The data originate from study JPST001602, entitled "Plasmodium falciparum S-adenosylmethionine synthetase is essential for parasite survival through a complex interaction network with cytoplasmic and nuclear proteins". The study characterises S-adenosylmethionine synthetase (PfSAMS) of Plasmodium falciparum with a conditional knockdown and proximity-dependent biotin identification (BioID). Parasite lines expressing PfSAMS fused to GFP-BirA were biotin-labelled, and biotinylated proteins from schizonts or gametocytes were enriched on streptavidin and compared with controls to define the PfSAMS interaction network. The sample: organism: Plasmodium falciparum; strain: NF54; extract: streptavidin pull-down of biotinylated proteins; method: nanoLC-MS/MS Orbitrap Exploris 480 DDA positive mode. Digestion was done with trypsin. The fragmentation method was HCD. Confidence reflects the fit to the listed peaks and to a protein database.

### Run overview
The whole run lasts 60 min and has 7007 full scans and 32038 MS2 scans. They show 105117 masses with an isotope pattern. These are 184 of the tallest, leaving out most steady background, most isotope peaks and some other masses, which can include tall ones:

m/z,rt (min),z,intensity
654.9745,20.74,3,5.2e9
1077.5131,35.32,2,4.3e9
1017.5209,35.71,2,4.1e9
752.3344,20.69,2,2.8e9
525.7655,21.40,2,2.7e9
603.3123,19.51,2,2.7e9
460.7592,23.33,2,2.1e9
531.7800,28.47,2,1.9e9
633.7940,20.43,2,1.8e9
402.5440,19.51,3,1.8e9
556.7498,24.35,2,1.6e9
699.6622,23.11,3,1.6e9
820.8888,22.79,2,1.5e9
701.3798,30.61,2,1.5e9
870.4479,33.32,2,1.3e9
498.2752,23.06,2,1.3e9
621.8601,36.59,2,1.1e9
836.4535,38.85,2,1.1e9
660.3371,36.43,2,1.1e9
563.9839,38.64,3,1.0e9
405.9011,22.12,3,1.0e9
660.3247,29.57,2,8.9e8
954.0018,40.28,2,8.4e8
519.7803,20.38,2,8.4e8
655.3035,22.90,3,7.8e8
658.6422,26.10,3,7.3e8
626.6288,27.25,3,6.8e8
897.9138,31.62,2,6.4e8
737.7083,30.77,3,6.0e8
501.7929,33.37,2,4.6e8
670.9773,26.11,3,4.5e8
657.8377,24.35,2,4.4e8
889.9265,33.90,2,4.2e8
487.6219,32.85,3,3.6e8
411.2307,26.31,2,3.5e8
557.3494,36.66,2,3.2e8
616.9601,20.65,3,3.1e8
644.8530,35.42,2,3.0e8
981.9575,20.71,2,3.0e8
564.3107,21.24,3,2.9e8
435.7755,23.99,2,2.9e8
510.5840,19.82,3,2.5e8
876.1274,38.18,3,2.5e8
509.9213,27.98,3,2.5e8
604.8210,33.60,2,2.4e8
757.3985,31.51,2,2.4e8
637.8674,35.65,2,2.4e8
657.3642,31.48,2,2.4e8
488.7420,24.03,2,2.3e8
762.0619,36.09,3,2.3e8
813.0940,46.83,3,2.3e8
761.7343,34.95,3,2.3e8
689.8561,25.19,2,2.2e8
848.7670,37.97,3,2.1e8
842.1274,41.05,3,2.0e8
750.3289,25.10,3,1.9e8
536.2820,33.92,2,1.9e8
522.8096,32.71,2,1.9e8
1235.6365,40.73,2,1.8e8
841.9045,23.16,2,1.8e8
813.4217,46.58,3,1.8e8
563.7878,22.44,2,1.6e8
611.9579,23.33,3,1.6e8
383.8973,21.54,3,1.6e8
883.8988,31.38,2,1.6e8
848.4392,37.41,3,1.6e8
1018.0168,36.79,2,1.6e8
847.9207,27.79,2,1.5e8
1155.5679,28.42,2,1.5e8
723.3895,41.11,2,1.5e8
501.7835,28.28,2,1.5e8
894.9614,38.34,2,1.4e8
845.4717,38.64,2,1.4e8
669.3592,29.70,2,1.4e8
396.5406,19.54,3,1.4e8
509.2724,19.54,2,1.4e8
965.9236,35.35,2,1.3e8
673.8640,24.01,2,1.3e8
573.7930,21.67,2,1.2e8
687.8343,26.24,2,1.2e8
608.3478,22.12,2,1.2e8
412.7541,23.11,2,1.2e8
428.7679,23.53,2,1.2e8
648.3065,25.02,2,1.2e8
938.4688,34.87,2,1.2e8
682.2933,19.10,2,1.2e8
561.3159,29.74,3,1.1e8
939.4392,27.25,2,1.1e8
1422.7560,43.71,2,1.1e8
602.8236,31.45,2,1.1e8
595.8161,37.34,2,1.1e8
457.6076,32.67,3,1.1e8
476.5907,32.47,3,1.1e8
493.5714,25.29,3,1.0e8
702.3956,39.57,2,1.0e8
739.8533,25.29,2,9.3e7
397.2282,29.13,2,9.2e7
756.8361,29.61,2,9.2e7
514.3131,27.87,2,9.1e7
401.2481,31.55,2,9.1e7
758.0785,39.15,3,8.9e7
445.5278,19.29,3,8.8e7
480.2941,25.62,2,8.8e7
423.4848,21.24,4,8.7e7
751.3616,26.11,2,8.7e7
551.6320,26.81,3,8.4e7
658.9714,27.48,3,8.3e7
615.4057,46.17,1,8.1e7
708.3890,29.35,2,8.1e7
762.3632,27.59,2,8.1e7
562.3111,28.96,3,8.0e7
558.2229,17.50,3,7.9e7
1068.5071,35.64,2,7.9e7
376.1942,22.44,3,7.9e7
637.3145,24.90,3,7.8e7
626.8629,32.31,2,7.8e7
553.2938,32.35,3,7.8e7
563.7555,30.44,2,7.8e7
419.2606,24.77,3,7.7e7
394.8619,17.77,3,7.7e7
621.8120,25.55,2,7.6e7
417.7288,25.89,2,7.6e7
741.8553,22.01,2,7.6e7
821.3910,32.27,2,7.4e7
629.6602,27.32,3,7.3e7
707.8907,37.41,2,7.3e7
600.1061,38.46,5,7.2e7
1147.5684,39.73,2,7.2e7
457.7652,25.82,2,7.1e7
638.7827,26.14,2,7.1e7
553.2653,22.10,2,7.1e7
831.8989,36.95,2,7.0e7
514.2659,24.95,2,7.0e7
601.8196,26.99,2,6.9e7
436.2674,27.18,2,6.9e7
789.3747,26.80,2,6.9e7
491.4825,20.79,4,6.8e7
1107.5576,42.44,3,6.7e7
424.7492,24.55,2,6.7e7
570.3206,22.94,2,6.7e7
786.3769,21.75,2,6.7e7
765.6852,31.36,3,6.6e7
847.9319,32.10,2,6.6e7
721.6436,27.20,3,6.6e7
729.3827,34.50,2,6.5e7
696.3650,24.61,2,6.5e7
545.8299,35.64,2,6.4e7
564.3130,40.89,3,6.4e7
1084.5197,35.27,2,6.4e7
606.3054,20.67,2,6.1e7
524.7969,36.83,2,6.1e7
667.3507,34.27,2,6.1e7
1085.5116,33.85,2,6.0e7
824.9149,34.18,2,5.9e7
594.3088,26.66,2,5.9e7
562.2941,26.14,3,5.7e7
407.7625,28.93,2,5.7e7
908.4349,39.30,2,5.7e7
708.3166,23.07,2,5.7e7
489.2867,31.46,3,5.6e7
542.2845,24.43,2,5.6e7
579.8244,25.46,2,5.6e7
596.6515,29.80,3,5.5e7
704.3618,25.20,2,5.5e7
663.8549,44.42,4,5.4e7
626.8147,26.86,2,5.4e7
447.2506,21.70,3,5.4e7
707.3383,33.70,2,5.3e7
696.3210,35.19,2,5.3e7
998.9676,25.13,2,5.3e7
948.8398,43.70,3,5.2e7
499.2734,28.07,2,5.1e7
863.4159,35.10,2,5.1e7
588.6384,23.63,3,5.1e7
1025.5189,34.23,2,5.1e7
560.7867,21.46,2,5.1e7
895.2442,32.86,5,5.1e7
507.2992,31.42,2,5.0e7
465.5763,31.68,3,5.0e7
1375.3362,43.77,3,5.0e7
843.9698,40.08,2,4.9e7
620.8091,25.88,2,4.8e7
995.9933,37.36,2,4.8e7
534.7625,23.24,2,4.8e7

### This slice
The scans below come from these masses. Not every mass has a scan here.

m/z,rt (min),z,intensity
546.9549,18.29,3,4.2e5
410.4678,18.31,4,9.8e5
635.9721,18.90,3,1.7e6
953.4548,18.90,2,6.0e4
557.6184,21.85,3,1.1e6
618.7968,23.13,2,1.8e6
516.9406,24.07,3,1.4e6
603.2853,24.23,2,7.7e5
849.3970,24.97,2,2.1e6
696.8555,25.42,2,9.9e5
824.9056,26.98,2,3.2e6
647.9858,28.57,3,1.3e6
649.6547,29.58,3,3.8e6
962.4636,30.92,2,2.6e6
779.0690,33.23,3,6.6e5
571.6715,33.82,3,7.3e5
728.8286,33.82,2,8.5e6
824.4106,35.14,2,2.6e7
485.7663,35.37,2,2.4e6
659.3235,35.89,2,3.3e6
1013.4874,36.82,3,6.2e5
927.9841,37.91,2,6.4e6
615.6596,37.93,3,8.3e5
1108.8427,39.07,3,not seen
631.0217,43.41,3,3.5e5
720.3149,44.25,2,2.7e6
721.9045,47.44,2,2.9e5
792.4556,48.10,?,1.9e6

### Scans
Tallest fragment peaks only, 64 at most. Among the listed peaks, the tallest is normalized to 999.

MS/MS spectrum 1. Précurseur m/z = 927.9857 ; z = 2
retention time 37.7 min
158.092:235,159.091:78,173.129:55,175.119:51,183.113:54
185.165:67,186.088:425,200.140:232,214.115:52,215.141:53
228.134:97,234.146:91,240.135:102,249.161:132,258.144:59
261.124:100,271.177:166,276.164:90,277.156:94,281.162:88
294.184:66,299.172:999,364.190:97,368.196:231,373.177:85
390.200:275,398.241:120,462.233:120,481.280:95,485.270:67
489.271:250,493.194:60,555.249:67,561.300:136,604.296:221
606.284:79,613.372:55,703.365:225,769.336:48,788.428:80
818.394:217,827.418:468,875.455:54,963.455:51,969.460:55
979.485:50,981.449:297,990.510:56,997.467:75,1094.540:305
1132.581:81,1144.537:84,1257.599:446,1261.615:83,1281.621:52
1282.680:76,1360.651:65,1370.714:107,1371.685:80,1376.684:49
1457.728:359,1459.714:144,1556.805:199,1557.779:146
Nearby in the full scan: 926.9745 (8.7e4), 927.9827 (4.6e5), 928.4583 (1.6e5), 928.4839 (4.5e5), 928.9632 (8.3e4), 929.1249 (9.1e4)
Fragment annotation: 158.092 -> a2 | 186.088 -> b2 | 249.161 -> internal-LY-CO | 258.144 -> y2-H2O | 271.177 -> a3 | 277.156 -> internal-LY | 281.162 -> b3-H2O | 299.172 -> b3 | 364.190 -> internal-SLY | 373.177 -> y3-NH3 | 390.200 -> y3 | 398.241 -> b4 | 485.270 -> b5 | 489.271 -> y4 | 493.194 -> internal-YDVD | 555.249 -> internal-YIYD | 604.296 -> y5 | 703.365 -> y6 | 818.394 -> y7 | 963.455 -> y8-H2O | 981.449 -> y8 | 1094.540 -> y9 | 1257.599 -> y10 | 1457.728 -> y12 | 1556.805 -> y13
Rank 1: NALVSLYIYDVDVNEK, 99%

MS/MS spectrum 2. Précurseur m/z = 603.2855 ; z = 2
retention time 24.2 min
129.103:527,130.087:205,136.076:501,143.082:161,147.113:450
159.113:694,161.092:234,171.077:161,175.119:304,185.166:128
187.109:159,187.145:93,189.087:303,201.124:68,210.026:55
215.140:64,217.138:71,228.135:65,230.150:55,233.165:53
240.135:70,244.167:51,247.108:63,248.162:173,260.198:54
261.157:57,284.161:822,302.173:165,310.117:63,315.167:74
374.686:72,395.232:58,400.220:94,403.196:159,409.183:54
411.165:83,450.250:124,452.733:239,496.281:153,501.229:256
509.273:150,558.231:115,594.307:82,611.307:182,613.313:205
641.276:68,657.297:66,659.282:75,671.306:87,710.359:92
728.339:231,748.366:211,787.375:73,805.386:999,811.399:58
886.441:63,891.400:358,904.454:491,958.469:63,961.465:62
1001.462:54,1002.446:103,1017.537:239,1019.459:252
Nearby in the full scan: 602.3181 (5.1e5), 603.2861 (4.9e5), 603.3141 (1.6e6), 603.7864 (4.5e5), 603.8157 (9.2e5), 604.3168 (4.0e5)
Fragment annotation: 136.076 -> imm Y | 159.113 -> a2 | 175.119 -> y1 | 187.109 -> b2 | 315.167 -> b3 | 450.250 -> y3 | 501.229 -> y7-H2O^2 | 613.313 -> y4 | 728.339 -> y5 | 891.400 -> y6 | 1001.462 -> y7-H2O | 1002.446 -> y7-NH3 | 1019.459 -> y7
Rank 1: SVQYDYFQR, 99%
Likely interfering peptide: STLVGHDTFTK [z=2] - 147.113 -> y1 | 189.087 -> b2 | 248.162 -> y2 | 302.173 -> b3 | 395.232 -> y3 | 496.281 -> y4 | 611.307 -> y5 | 748.366 -> y6 | 805.386 -> y7 | 811.399 -> b8 | 904.454 -> y8 | 958.469 -> b9 | 1017.537 -> y9

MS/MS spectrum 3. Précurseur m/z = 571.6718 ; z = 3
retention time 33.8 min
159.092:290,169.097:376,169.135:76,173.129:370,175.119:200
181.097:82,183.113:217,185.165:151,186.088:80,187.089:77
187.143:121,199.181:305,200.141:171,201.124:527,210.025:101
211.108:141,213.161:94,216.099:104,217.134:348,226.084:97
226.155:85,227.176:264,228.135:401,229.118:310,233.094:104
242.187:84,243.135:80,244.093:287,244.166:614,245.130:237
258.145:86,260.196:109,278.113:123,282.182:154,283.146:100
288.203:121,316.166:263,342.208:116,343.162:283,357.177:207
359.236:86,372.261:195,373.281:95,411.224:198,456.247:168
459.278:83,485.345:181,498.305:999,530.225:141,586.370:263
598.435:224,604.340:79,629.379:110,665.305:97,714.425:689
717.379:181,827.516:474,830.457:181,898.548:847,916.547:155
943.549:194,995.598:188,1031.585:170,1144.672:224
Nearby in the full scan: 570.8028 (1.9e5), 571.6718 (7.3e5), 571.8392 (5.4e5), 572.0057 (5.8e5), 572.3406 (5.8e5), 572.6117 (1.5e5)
Fragment annotation: 200.141 -> a2 | 211.108 -> b2-NH3 | 226.155 -> y2-H2O | 228.135 -> b2 | 244.166 -> y2 | 343.162 -> internal-NEV | 357.177 -> b3 | 372.261 -> y3 | 456.247 -> b4 | 485.345 -> y4 | 598.435 -> y5 | 629.379 -> y11^2 | 916.547 -> y8 | 1031.585 -> y9 | 1144.672 -> y10
Rank 1: INEVILDNGFIIKPK, 99%

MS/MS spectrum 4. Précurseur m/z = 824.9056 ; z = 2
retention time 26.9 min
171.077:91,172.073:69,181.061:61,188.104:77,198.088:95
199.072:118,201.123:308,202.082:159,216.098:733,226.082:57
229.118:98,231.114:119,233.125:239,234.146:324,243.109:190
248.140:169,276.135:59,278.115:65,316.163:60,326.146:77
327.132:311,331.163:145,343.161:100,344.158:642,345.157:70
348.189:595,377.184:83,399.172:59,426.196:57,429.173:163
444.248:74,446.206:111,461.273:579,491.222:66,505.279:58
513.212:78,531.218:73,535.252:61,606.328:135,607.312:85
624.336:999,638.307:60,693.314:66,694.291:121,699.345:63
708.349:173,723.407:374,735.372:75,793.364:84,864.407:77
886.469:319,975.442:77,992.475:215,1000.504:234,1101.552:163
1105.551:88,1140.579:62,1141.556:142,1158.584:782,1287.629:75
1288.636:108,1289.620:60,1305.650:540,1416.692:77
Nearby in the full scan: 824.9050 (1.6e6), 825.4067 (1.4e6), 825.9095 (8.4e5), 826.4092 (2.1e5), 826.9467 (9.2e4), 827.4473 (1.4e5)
Fragment annotation: 188.104 -> a2 | 198.088 -> b2-H2O | 199.072 -> b2-NH3 | 202.082 -> internal-NS | 216.098 -> b2 | 234.146 -> y2 | 243.109 -> internal-NQ | 248.140 -> internal-QF-CO | 276.135 -> internal-QF | 278.115 -> internal-NY | 316.163 -> a3 | 326.146 -> b3-H2O | 327.132 -> b3-NH3 | 331.163 -> y3-NH3 | 344.158 -> b3 | 348.189 -> y3 | 377.184 -> internal-NYV | 444.248 -> y4-NH3 | 461.273 -> y4 | 491.222 -> b4 | 531.218 -> b5-NH3 | 606.328 -> y5-H2O | 607.312 -> y5-NH3 | 624.336 -> y5 | 708.349 -> y12-H2O^2 | 723.407 -> y6 | 886.469 -> y7 | 1000.504 -> y8 | 1101.552 -> y9 | 1140.579 -> y10-H2O | 1141.556 -> y10-NH3 | 1158.584 -> y10 | 1287.629 -> y11-H2O | 1288.636 -> y11-NH3 | 1305.650 -> y11 | 1416.692 -> y12-NH3
Rank 1: TNQFGTNYVYLNSK, 99%

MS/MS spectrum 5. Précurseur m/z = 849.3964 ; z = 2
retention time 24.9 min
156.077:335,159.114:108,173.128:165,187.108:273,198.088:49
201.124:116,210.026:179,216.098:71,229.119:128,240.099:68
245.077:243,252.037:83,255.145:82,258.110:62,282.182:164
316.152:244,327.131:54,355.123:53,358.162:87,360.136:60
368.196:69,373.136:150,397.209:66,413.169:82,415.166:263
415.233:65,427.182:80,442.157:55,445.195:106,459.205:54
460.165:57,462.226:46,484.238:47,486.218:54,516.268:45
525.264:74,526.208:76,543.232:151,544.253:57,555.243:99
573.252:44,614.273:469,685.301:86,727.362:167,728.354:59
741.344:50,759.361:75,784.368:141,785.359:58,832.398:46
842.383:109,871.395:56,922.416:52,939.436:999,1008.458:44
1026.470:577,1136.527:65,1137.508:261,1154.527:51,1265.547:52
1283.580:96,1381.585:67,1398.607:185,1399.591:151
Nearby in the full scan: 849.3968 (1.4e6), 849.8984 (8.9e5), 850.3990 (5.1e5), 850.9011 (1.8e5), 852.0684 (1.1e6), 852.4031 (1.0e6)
Fragment annotation: 156.077 -> y1 | 159.114 -> a2 | 173.128 -> internal-SI-CO | 187.108 -> b2 | 198.088 -> internal-QS-H2O | 201.124 -> internal-SI | 216.098 -> internal-QS | 229.119 -> internal-ID | 240.099 -> internal-EQ-H2O | 245.077 -> internal-DE | 255.145 -> y2 | 258.110 -> internal-EQ | 282.182 -> b3-H2O | 316.152 -> internal-SID | 355.123 -> internal-DEQ-H2O | 358.162 -> internal-IDE | 360.136 -> internal-AQC(+57.02) | 373.136 -> internal-DEQ | 397.209 -> b4-H2O | 445.195 -> internal-SIDE | 459.205 -> internal-AQC(+57.02)V | 486.218 -> internal-IDEQ | 525.264 -> internal-PDIAQ | 526.208 -> y4-NH3 | 543.232 -> y4 | 614.273 -> y5 | 685.301 -> internal-PDIAQC(+57.02) | 727.362 -> y6 | 741.344 -> b7-H2O | 759.361 -> b7 | 842.383 -> y7 | 922.416 -> y8-NH3 | 939.436 -> y8 | 1008.458 -> y9-H2O | 1026.470 -> y9 | 1136.527 -> y10-H2O | 1137.508 -> y10-NH3 | 1154.527 -> y10 | 1265.547 -> y11-H2O | 1283.580 -> y11 | 1381.585 -> y12-NH3 | 1398.607 -> y12
Rank 1: VSIDEQSPDIAQC(+57.02)VH, 99%

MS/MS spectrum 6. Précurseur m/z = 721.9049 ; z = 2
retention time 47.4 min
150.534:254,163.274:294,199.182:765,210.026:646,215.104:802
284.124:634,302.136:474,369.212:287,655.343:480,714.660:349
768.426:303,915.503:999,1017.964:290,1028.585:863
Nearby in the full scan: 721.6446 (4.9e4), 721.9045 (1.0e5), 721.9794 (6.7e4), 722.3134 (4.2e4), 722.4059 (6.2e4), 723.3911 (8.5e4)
Fragment annotation: 215.104 -> b2 | 284.124 -> b3-H2O | 302.136 -> b3 | 655.343 -> y5 | 768.426 -> y6 | 915.503 -> y7 | 1028.585 -> y8
Rank 1: VDSLIFLTYLMK, 99%

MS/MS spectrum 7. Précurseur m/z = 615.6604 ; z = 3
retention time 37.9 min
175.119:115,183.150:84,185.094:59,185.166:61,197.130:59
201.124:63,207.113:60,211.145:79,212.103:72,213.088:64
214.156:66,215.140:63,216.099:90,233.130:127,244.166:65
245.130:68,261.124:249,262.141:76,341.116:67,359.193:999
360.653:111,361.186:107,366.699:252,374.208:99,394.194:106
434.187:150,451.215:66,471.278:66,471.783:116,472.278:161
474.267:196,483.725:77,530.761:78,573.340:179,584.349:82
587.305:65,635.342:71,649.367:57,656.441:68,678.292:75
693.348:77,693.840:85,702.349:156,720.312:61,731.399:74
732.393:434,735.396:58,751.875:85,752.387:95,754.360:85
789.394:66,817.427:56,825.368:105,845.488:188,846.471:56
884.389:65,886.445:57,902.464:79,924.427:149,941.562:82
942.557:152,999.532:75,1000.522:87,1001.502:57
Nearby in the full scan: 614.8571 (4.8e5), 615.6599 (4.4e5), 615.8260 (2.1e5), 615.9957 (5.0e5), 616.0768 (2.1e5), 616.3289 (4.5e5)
Fragment annotation: 212.103 -> b2 | 262.141 -> y2 | 359.193 -> y3 | 366.699 -> y6^2 | 374.208 -> internal-PYL | 451.215 -> b7^2 | 472.278 -> y4 | 635.342 -> y5 | 732.393 -> y6 | 754.360 -> b6 | 817.427 -> y13^2 | 845.488 -> y7 | 884.389 -> b7-NH3
Rank 1: NPYLEHFVLPYIPDK, 99%

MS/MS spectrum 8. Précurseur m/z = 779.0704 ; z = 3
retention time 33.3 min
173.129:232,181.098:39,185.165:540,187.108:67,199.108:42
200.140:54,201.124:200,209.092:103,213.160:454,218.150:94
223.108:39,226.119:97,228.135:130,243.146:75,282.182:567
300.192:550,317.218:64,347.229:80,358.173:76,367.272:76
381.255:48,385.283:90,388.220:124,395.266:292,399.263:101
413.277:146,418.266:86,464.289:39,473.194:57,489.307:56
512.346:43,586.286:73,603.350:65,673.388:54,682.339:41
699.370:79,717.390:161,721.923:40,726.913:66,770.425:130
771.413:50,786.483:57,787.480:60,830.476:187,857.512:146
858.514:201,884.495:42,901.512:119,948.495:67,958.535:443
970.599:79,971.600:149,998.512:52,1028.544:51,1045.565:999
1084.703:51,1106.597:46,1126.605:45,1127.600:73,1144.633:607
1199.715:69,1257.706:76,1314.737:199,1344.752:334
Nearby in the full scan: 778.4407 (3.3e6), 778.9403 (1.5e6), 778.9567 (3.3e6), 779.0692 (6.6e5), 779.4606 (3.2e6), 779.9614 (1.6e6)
Fragment annotation: 200.140 -> a2 | 228.135 -> b2 | 489.307 -> y4-NH3 | 958.535 -> y8-H2O
Rank 1: INIC(+57.02)ITEEKEENENILFVK, 60%
Likely interfering peptide: NKDDLIAIENIVAK [z=2] - 218.150 -> y2 | 243.146 -> b2 | 317.218 -> y3 | 358.173 -> b3 | 586.286 -> b5 | 673.388 -> y6 | 699.370 -> b6 | 857.512 -> y8 | 970.599 -> y9

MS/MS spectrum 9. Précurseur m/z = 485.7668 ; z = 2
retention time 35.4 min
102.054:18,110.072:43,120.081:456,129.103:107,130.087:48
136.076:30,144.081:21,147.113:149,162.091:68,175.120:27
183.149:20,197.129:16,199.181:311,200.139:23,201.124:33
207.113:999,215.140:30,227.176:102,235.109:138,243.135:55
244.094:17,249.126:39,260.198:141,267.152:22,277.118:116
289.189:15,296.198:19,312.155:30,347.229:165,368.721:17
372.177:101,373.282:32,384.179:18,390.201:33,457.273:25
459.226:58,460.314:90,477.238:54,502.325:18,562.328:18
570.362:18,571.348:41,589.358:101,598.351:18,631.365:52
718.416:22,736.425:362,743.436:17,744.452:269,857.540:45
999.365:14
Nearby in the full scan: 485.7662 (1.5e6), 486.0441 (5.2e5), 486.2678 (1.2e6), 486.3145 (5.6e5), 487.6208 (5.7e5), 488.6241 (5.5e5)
Fragment annotation: 102.054 -> imm E | 120.081 -> imm F | 129.103 -> y1-H2O | 130.087 -> y1-NH3 | 147.113 -> y1 | 201.124 -> internal-IS | 207.113 -> a2 | 215.140 -> internal-EI-CO | 235.109 -> b2 | 243.135 -> internal-EI | 249.126 -> internal-FE-CO | 260.198 -> y2 | 277.118 -> internal-FE | 347.229 -> y3 | 368.721 -> y6^2 | 390.201 -> internal-FEI | 460.314 -> y4 | 477.238 -> internal-FEIS | 571.348 -> y5-H2O | 589.358 -> y5 | 718.416 -> y6-H2O | 736.425 -> y6
Rank 1: SFFEISLK, 99%
Likely interfering peptide: LIIEEIIK [z=2] - 227.176 -> b2 | 373.282 -> y3 | 502.325 -> y4 | 598.351 -> b5 | 631.365 -> y5 | 744.452 -> y6 | 857.540 -> y7

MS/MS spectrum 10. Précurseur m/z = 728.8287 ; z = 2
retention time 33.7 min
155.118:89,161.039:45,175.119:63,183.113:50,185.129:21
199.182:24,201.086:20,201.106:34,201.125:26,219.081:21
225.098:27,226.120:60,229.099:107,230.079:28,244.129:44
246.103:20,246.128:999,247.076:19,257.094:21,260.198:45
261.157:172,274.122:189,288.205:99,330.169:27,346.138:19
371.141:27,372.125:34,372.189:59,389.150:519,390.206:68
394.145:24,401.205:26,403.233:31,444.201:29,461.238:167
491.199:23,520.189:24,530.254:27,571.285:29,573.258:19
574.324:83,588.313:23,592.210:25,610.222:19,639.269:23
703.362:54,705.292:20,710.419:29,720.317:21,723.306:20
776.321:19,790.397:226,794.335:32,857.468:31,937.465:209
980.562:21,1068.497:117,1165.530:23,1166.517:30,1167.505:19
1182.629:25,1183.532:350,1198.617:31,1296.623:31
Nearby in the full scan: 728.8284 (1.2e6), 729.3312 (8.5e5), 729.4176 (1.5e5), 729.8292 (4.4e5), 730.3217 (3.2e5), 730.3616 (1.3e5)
Fragment annotation: 185.129 -> internal-LA | 201.086 -> internal-AE | 219.081 -> internal-DM-CO | 244.129 -> y2-NH3 | 246.128 -> a2 | 247.076 -> internal-DM | 261.157 -> y2 | 274.122 -> b2 | 330.169 -> internal-SEL | 371.141 -> b3-H2O | 372.189 -> y3-H2O | 389.150 -> b3 | 394.145 -> internal-DMF | 401.205 -> internal-SELA | 461.238 -> y4 | 520.189 -> b4 | 574.324 -> y5 | 703.362 -> y6 | 720.317 -> precursor-NH3^2 | 790.397 -> y7 | 937.465 -> y8 | 1068.497 -> y9 | 1165.530 -> y10-H2O | 1166.517 -> y10-NH3 | 1183.532 -> y10 | 1296.623 -> y11
Rank 1: C(+57.02)LDMFSELAENK, 99%

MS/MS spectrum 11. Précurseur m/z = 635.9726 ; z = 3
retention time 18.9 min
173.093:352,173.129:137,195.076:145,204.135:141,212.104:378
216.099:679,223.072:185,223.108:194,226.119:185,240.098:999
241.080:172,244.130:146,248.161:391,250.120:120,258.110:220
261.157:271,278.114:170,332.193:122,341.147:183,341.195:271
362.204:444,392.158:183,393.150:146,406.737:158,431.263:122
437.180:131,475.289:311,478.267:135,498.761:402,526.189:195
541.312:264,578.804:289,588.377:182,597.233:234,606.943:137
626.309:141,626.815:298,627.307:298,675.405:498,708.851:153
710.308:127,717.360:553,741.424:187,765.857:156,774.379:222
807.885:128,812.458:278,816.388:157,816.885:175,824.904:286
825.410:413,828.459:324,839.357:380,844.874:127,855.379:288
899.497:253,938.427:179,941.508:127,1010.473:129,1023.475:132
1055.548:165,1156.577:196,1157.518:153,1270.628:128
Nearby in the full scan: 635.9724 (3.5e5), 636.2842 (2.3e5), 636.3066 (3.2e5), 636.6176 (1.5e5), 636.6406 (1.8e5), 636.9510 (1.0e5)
Fragment annotation: 173.093 -> y3-NH3^2 | 216.099 -> internal-TN | 240.098 -> b2-H2O | 241.080 -> b2-NH3 | 248.161 -> y2 | 250.120 -> internal-NY-CO | 258.110 -> b2 | 278.114 -> internal-NY | 341.147 -> b3-H2O | 362.204 -> y3 | 392.158 -> internal-NYN | 406.737 -> y7^2 | 475.289 -> y4 | 578.804 -> y10^2 | 588.377 -> y5 | 626.815 -> y11-H2O^2 | 627.307 -> y11-NH3^2 | 675.405 -> y6 | 708.851 -> y12-NH3^2 | 717.360 -> y12^2 | 765.857 -> y13-NH3^2 | 774.379 -> y13^2 | 812.458 -> y7 | 816.388 -> y14-NH3^2 | 816.885 -> y14-NH3^2+i | 824.904 -> y14^2 | 825.410 -> y14^2+i | 941.508 -> y8 | 1055.548 -> y9 | 1270.628 -> y11
Rank 1: EQTNYNTNEHSIINTK, 99%

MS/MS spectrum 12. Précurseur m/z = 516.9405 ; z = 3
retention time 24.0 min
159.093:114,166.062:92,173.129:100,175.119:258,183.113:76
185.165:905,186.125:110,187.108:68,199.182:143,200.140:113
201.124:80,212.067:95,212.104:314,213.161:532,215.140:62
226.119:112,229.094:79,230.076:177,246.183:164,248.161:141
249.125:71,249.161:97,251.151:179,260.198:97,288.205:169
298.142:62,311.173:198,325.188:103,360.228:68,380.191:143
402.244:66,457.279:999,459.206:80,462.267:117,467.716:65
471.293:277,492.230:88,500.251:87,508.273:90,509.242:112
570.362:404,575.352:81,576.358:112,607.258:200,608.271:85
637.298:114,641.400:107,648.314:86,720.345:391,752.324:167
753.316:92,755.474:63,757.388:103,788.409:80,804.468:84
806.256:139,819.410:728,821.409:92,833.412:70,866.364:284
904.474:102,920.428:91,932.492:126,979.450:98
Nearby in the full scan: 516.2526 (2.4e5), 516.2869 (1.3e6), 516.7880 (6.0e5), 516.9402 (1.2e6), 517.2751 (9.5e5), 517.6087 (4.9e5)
Fragment annotation: 246.183 -> y2 | 251.151 -> b2 | 311.173 -> internal-PNV | 325.188 -> internal-LPN | 360.228 -> y3 | 380.191 -> b3 | 457.279 -> y4 | 509.242 -> b4 | 570.362 -> y5 | 637.298 -> b5 | 752.324 -> b6 | 866.364 -> b7 | 979.450 -> b8
Rank 1: IHEEQDNILPNVK, 99%
Likely interfering peptide: VLVLDDETK [z=2] - 213.161 -> b2 | 248.161 -> y2 | 492.230 -> y4 | 607.258 -> y5 | 720.345 -> y6 | 819.410 -> y7 | 932.492 -> y8

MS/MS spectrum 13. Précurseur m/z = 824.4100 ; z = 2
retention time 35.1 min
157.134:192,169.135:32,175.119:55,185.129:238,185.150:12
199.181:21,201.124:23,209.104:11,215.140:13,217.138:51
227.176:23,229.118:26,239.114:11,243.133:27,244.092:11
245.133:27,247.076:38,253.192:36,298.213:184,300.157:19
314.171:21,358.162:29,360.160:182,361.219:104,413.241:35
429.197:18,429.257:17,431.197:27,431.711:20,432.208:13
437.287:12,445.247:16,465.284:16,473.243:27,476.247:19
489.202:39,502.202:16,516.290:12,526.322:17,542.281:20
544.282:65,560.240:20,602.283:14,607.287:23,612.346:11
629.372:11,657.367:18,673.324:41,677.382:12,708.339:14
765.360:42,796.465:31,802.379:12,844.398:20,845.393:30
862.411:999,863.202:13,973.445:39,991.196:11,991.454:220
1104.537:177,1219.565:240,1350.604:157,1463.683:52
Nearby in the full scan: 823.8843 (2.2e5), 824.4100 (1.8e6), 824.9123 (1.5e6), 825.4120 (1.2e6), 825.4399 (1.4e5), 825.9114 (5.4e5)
Fragment annotation: 157.134 -> a2 | 175.119 -> y1 | 185.129 -> b2 | 199.181 -> internal-IL-CO | 201.124 -> internal-DL-CO | 215.140 -> internal-LE-CO | 217.138 -> internal-LM-CO | 227.176 -> internal-IL | 229.118 -> internal-DL | 243.133 -> internal-LE | 245.133 -> internal-LM | 247.076 -> internal-MD | 298.213 -> b3 | 358.162 -> internal-DLE | 360.160 -> internal-LMD | 361.219 -> y3 | 429.257 -> b4 | 431.711 -> y8^2 | 473.243 -> internal-ILMD | 476.247 -> y4 | 489.202 -> internal-MDLE | 516.290 -> a5 | 544.282 -> b5 | 607.287 -> y5 | 629.372 -> a6 | 657.367 -> b6 | 708.339 -> y6 | 765.360 -> y7 | 844.398 -> y8-H2O | 862.411 -> y8 | 973.445 -> y9-H2O | 991.454 -> y9 | 1104.537 -> y10 | 1219.565 -> y11 | 1350.604 -> y12 | 1463.683 -> y13
Rank 1: AILMDLEPGTMDSVR, 99%

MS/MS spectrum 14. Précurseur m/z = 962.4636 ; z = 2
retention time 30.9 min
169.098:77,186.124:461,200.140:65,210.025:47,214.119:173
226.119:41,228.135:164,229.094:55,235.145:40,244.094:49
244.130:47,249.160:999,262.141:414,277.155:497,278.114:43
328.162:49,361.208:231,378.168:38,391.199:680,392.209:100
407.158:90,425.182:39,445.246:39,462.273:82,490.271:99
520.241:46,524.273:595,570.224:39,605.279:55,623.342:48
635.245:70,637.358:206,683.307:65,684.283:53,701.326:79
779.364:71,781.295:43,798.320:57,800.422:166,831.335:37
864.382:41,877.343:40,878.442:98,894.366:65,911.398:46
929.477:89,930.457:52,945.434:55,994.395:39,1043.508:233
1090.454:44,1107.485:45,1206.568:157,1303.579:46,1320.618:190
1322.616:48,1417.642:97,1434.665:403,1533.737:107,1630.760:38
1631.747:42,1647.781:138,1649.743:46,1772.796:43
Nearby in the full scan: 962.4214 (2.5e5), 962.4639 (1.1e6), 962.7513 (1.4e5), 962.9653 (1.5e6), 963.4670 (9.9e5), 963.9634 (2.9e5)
Fragment annotation: 186.124 -> internal-NV-CO | 200.140 -> internal-IN-CO | 214.119 -> internal-NV | 228.135 -> internal-IN | 229.094 -> internal-NN | 244.094 -> internal-NE | 244.130 -> y2-H2O | 249.160 -> a2 | 262.141 -> y2 | 277.155 -> b2 | 278.114 -> internal-NY | 328.162 -> internal-NVN | 361.208 -> y3 | 378.168 -> internal-YVD | 391.199 -> b3 | 407.158 -> internal-YNE | 462.273 -> a4 | 490.271 -> b4 | 520.241 -> internal-NEYI | 524.273 -> y4 | 570.224 -> internal-YNEY | 637.358 -> y5 | 701.326 -> b6-NH3 | 800.422 -> y6 | 864.382 -> b7-NH3 | 1043.508 -> y8 | 1107.485 -> b9-NH3 | 1206.568 -> y9 | 1303.579 -> y10-NH3 | 1320.618 -> y10 | 1417.642 -> y11-NH3 | 1434.665 -> y11 | 1533.737 -> y12 | 1630.760 -> y13-NH3 | 1647.781 -> y13
Rank 1: YINVNNYNEYIYVDK, 99%

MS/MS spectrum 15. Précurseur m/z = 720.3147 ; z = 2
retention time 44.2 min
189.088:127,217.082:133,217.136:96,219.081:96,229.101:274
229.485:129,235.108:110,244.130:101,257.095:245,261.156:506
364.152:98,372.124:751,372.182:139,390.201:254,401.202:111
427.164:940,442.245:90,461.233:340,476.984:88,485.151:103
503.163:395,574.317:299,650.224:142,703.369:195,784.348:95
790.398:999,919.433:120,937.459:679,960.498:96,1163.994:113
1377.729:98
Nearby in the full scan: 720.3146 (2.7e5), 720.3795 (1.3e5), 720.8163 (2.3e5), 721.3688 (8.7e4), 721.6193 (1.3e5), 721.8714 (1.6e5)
Compared with scan 10, the neutral mass is about 17.03 Da lighter. Shared peaks include that scan's y2, y4, y5, y6, y7 and y8. Shifted by that mass: that scan's b2 to 257.095, b3 to 372.124, b4 to 503.163.
Fragment annotation: 189.088 -> internal-SE-CO | 217.082 -> internal-SE | 229.101 -> a2 | 235.108 -> internal-FS | 244.130 -> y2-NH3 | 257.095 -> b2 | 261.156 -> y2 | 364.152 -> internal-FSE | 372.124 -> b3 | 372.182 -> y3-H2O | 390.201 -> y3 | 401.202 -> internal-SELA | 461.233 -> y4 | 485.151 -> b4-H2O | 503.163 -> b4 | 574.317 -> y5 | 650.224 -> b5 | 703.369 -> y6 | 790.398 -> y7 | 937.459 -> y8
Rank 1: C(+39.99)LDMFSELAENK, 75%

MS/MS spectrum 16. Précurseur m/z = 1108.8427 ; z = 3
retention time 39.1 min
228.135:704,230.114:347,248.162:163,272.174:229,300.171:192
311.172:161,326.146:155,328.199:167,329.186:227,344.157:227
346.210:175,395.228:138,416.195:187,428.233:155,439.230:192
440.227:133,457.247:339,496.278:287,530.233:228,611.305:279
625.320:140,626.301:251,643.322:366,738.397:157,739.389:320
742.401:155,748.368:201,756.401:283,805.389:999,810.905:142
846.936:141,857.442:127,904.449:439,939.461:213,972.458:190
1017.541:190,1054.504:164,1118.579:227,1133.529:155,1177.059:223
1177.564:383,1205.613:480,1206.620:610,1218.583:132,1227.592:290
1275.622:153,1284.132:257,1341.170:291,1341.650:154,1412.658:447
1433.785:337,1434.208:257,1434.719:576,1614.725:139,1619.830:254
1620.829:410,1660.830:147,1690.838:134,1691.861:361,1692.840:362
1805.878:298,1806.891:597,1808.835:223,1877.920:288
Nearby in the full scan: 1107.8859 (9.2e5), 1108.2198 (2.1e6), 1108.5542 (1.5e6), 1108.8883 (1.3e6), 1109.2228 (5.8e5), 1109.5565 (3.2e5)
Fragment annotation: 228.135 -> b2 | 272.174 -> y2 | 329.186 -> a3 | 440.227 -> y4-NH3 | 457.247 -> y4 | 742.401 -> y6 | 857.442 -> y7 | 972.458 -> y8 | 1054.504 -> y9-NH3 | 1412.658 -> y12 | 1614.725 -> y14
Rank 1: VQEIPHEGAFGDIMWSDPDEVDDWVANPR, 90%

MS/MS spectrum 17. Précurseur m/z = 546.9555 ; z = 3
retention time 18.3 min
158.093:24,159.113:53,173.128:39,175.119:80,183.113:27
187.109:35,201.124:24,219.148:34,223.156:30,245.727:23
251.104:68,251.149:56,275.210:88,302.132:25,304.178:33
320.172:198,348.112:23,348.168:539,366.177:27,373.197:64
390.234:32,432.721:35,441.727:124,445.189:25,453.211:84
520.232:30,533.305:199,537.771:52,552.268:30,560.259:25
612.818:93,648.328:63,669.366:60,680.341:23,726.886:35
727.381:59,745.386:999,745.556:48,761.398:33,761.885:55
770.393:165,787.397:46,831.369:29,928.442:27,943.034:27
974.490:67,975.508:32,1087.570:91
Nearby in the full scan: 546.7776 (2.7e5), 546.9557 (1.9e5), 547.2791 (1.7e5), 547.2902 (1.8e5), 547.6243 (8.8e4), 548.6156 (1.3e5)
Fragment annotation: 159.113 -> a2 | 187.109 -> b2 | 275.210 -> y2 | 302.132 -> b3 | 366.177 -> internal-DIH | 390.234 -> y3 | 453.211 -> internal-SDIH | 552.268 -> b5 | 560.259 -> b10-NH3^2 | 612.818 -> y10^2 | 669.366 -> y11^2 | 726.886 -> y12^2 | 727.381 -> y12^2+i | 761.398 -> b7-H2O | 761.885 -> y13-NH3^2 | 770.393 -> y13^2 | 974.490 -> y8 | 1087.570 -> y9
Rank 1: VSDIHINENNIDKK, 99%

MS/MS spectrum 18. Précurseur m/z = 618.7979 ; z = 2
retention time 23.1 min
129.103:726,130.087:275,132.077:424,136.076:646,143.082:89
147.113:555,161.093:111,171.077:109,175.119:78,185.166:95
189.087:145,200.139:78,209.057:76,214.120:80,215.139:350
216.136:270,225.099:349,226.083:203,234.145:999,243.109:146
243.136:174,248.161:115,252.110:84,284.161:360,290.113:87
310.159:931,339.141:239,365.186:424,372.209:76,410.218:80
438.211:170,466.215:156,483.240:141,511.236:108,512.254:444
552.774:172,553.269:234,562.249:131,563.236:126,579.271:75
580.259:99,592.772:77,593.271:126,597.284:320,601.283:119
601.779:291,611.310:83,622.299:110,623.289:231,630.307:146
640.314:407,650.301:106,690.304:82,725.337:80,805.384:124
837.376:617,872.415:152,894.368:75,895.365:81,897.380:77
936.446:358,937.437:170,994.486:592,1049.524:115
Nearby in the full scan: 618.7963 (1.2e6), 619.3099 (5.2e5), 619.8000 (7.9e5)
Fragment annotation: 129.103 -> y1-H2O | 130.087 -> y1-NH3 | 147.113 -> y1 | 216.136 -> y2-H2O | 225.099 -> b2-H2O | 226.083 -> b2-NH3 | 234.145 -> y2 | 243.109 -> b2 | 365.186 -> y3 | 483.240 -> internal-QK(+226.08) | 512.254 -> y4 | 552.774 -> y7-H2O^2 | 579.271 -> b3-H2O | 580.259 -> b3-NH3 | 597.284 -> b3 | 622.299 -> y5-H2O | 623.289 -> y5-NH3 | 630.307 -> internal-K(+226.08)QF | 640.314 -> y5 | 725.337 -> b4 | 872.415 -> b5 | 994.486 -> y6
Rank 1: NQK(+226.08)QFMSK, 90%

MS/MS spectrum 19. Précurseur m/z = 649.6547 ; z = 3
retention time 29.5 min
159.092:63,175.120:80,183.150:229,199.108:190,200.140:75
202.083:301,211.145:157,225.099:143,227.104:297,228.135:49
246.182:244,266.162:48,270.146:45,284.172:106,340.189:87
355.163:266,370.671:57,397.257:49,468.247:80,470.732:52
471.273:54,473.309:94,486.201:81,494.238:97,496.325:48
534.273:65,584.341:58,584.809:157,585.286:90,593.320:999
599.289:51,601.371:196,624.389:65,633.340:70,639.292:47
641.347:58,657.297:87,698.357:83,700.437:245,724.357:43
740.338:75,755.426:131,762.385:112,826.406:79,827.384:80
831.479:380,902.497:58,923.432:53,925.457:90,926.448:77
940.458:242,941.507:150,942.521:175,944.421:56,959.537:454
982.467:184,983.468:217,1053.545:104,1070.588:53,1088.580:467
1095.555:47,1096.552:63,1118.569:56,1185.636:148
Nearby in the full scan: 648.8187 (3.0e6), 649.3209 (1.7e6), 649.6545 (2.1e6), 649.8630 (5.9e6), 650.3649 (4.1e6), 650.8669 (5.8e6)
Fragment annotation: 225.099 -> b2 | 266.162 -> y2-H2O | 284.172 -> y2 | 370.671 -> b7-H2O^2 | 397.257 -> y3 | 494.238 -> b5 | 496.325 -> y4 | 624.389 -> y5 | 639.292 -> b6-H2O | 657.297 -> b6 | 740.338 -> b7-H2O | 755.426 -> y6 | 902.497 -> y7 | 944.421 -> b9 | 1118.569 -> y9
Rank 1: HSPTAYTADTFMQVIHK, 90%
Likely interfering peptide: LPEQMVQNIVK [z=2] - 211.145 -> b2 | 246.182 -> y2 | 340.189 -> b3 | 468.247 -> b4 | 473.309 -> y4 | 599.289 -> b5 | 601.371 -> y5 | 698.357 -> b6 | 700.437 -> y6 | 831.479 -> y7 | 940.458 -> b8 | 959.537 -> y8 | 1053.545 -> b9 | 1088.580 -> y9 | 1185.636 -> y10

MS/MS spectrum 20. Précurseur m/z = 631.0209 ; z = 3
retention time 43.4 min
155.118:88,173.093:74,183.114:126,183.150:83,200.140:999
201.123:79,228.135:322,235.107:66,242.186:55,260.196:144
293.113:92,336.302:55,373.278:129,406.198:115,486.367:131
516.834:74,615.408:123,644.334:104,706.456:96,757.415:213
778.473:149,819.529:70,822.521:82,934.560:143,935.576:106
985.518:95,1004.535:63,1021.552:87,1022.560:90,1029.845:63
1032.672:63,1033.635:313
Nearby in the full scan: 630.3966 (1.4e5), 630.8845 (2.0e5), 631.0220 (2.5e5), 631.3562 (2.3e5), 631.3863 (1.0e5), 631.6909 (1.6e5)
Fragment annotation: 173.093 -> b2 | 242.186 -> y2-H2O | 260.196 -> y2 | 373.278 -> y3 | 406.198 -> internal-YEI | 486.367 -> y4 | 615.408 -> y5 | 644.334 -> b6 | 757.415 -> b7 | 778.473 -> y6 | 985.518 -> b9 | 1004.535 -> y8-NH3 | 1021.552 -> y8 | 1022.560 -> y8+i
Rank 1: ATDLKDILDQYEILIK, 99%

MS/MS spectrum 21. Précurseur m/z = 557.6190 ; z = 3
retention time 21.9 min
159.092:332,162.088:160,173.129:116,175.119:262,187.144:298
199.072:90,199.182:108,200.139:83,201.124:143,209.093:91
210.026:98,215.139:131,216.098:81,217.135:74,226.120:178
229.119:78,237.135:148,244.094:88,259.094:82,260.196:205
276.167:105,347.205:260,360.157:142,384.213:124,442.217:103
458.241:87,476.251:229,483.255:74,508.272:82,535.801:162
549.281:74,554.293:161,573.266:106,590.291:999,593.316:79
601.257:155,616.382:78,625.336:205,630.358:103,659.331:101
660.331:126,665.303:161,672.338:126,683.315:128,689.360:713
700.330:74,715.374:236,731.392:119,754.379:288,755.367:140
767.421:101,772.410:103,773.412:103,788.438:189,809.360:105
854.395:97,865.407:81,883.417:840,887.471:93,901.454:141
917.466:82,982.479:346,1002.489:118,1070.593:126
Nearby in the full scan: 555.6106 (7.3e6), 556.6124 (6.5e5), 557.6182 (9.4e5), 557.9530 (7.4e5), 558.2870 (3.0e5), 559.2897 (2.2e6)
Fragment annotation: 175.119 -> y1 | 201.124 -> internal-EV-CO | 216.098 -> internal-NE-CO | 229.119 -> internal-EV | 244.094 -> internal-NE | 259.094 -> internal-EE | 276.167 -> y2 | 347.205 -> y3 | 442.217 -> b8^2 | 458.241 -> y4-H2O | 476.251 -> y4 | 483.255 -> b4 | 554.293 -> b5 | 573.266 -> y5-NH3 | 590.291 -> y5 | 625.336 -> b6 | 672.338 -> y6-NH3 | 689.360 -> y6 | 754.379 -> b7 | 788.438 -> y7 | 865.407 -> b8-H2O | 883.417 -> b8 | 917.466 -> y8 | 982.479 -> b9
Rank 1: KPEQAAEEVVNEATR, 99%

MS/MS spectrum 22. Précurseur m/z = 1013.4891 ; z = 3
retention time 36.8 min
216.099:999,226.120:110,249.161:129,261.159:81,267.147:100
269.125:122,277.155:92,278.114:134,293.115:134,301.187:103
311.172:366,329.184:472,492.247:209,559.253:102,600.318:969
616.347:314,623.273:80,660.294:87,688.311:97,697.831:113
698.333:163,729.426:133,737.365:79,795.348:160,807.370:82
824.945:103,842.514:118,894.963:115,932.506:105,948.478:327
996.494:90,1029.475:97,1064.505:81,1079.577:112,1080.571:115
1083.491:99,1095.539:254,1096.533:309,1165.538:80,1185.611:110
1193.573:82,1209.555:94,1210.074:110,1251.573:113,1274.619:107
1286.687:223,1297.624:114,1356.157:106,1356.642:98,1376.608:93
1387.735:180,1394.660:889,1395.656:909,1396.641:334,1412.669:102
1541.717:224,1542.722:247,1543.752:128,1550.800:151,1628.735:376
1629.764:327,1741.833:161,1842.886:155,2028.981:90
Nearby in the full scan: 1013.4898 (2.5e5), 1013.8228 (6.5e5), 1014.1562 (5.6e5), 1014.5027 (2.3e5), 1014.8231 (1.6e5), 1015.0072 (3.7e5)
Fragment annotation: 216.099 -> b2 | 226.120 -> internal-PQ | 249.161 -> internal-LY-CO | 277.155 -> internal-LY | 278.114 -> internal-YN | 293.115 -> internal-YE | 301.187 -> a3 | 311.172 -> b3-H2O | 329.184 -> b3 | 492.247 -> b4 | 600.318 -> y5 | 660.294 -> b6-H2O | 697.831 -> y12^2 | 698.333 -> y12^2+i | 737.365 -> y6 | 948.478 -> y8 | 1095.539 -> y9 | 1096.533 -> y9+i | 1297.624 -> b12 | 1394.660 -> y12 | 1395.656 -> y12+i | 1541.717 -> y13 | 1542.722 -> y13+i | 1628.735 -> y14 | 1741.833 -> b16 | 1842.886 -> y16
Rank 1: NTLYEGGIYNATLSFPSDFPNHPPQMK, 99%

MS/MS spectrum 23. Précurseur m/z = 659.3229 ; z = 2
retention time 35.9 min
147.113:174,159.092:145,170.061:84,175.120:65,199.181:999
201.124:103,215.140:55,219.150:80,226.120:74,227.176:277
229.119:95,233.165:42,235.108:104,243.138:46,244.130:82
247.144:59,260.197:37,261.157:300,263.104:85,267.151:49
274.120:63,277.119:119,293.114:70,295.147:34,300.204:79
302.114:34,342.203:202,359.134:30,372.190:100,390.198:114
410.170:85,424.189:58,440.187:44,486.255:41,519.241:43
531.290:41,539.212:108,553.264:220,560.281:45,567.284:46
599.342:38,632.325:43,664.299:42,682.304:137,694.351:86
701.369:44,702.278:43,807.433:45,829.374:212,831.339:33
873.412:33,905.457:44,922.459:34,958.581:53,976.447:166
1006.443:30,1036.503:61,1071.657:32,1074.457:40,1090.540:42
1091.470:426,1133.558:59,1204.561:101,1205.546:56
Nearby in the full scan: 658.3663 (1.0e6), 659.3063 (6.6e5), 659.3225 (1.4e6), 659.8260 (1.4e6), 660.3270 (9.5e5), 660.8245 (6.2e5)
Fragment annotation: 147.113 -> y1 | 199.181 -> a2 | 201.124 -> internal-LD-CO | 227.176 -> b2 | 229.119 -> internal-LD | 235.108 -> internal-DF-CO | 244.130 -> y2-NH3 | 261.157 -> y2 | 263.104 -> internal-DF | 267.151 -> internal-FF-CO | 277.119 -> internal-FE | 293.114 -> internal-EY | 295.147 -> internal-FF | 342.203 -> b3 | 372.190 -> y3-H2O | 390.198 -> y3 | 410.170 -> internal-DFF | 424.189 -> internal-FFE | 440.187 -> internal-FEY | 539.212 -> internal-DFFE | 553.264 -> y4 | 664.299 -> y5-H2O | 682.304 -> y5 | 829.374 -> y6 | 976.447 -> y7 | 1091.470 -> y8 | 1204.561 -> y9
Rank 1: LLDFFEYENK, 99%

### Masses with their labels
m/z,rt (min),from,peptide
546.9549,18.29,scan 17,VSDIHINENNIDKK
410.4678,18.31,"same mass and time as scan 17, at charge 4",VSDIHINENNIDKK
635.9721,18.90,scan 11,EQTNYNTNEHSIINTK
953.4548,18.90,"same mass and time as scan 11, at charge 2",EQTNYNTNEHSIINTK
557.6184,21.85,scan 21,KPEQAAEEVVNEATR
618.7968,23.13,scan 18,NQK(+226.08)QFMSK
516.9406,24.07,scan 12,IHEEQDNILPNVK
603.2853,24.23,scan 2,SVQYDYFQR
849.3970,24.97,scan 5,VSIDEQSPDIAQC(+57.02)VH
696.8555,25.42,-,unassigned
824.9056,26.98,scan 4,TNQFGTNYVYLNSK
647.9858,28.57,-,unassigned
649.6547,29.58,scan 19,HSPTAYTADTFMQVIHK
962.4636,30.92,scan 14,YINVNNYNEYIYVDK
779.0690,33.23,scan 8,INIC(+57.02)ITEEKEENENILFVK (uncertain)
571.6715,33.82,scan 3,INEVILDNGFIIKPK
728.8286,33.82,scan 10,C(+57.02)LDMFSELAENK
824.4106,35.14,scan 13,AILMDLEPGTMDSVR
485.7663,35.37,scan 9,SFFEISLK
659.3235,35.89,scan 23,LLDFFEYENK
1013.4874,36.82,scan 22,NTLYEGGIYNATLSFPSDFPNHPPQMK
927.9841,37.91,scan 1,NALVSLYIYDVDVNEK
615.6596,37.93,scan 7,NPYLEHFVLPYIPDK
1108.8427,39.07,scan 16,VQEIPHEGAFGDIMWSDPDEVDDWVANPR
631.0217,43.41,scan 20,ATDLKDILDQYEILIK
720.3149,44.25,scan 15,C(+39.99)LDMFSELAENK (uncertain)
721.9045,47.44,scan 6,VDSLIFLTYLMK
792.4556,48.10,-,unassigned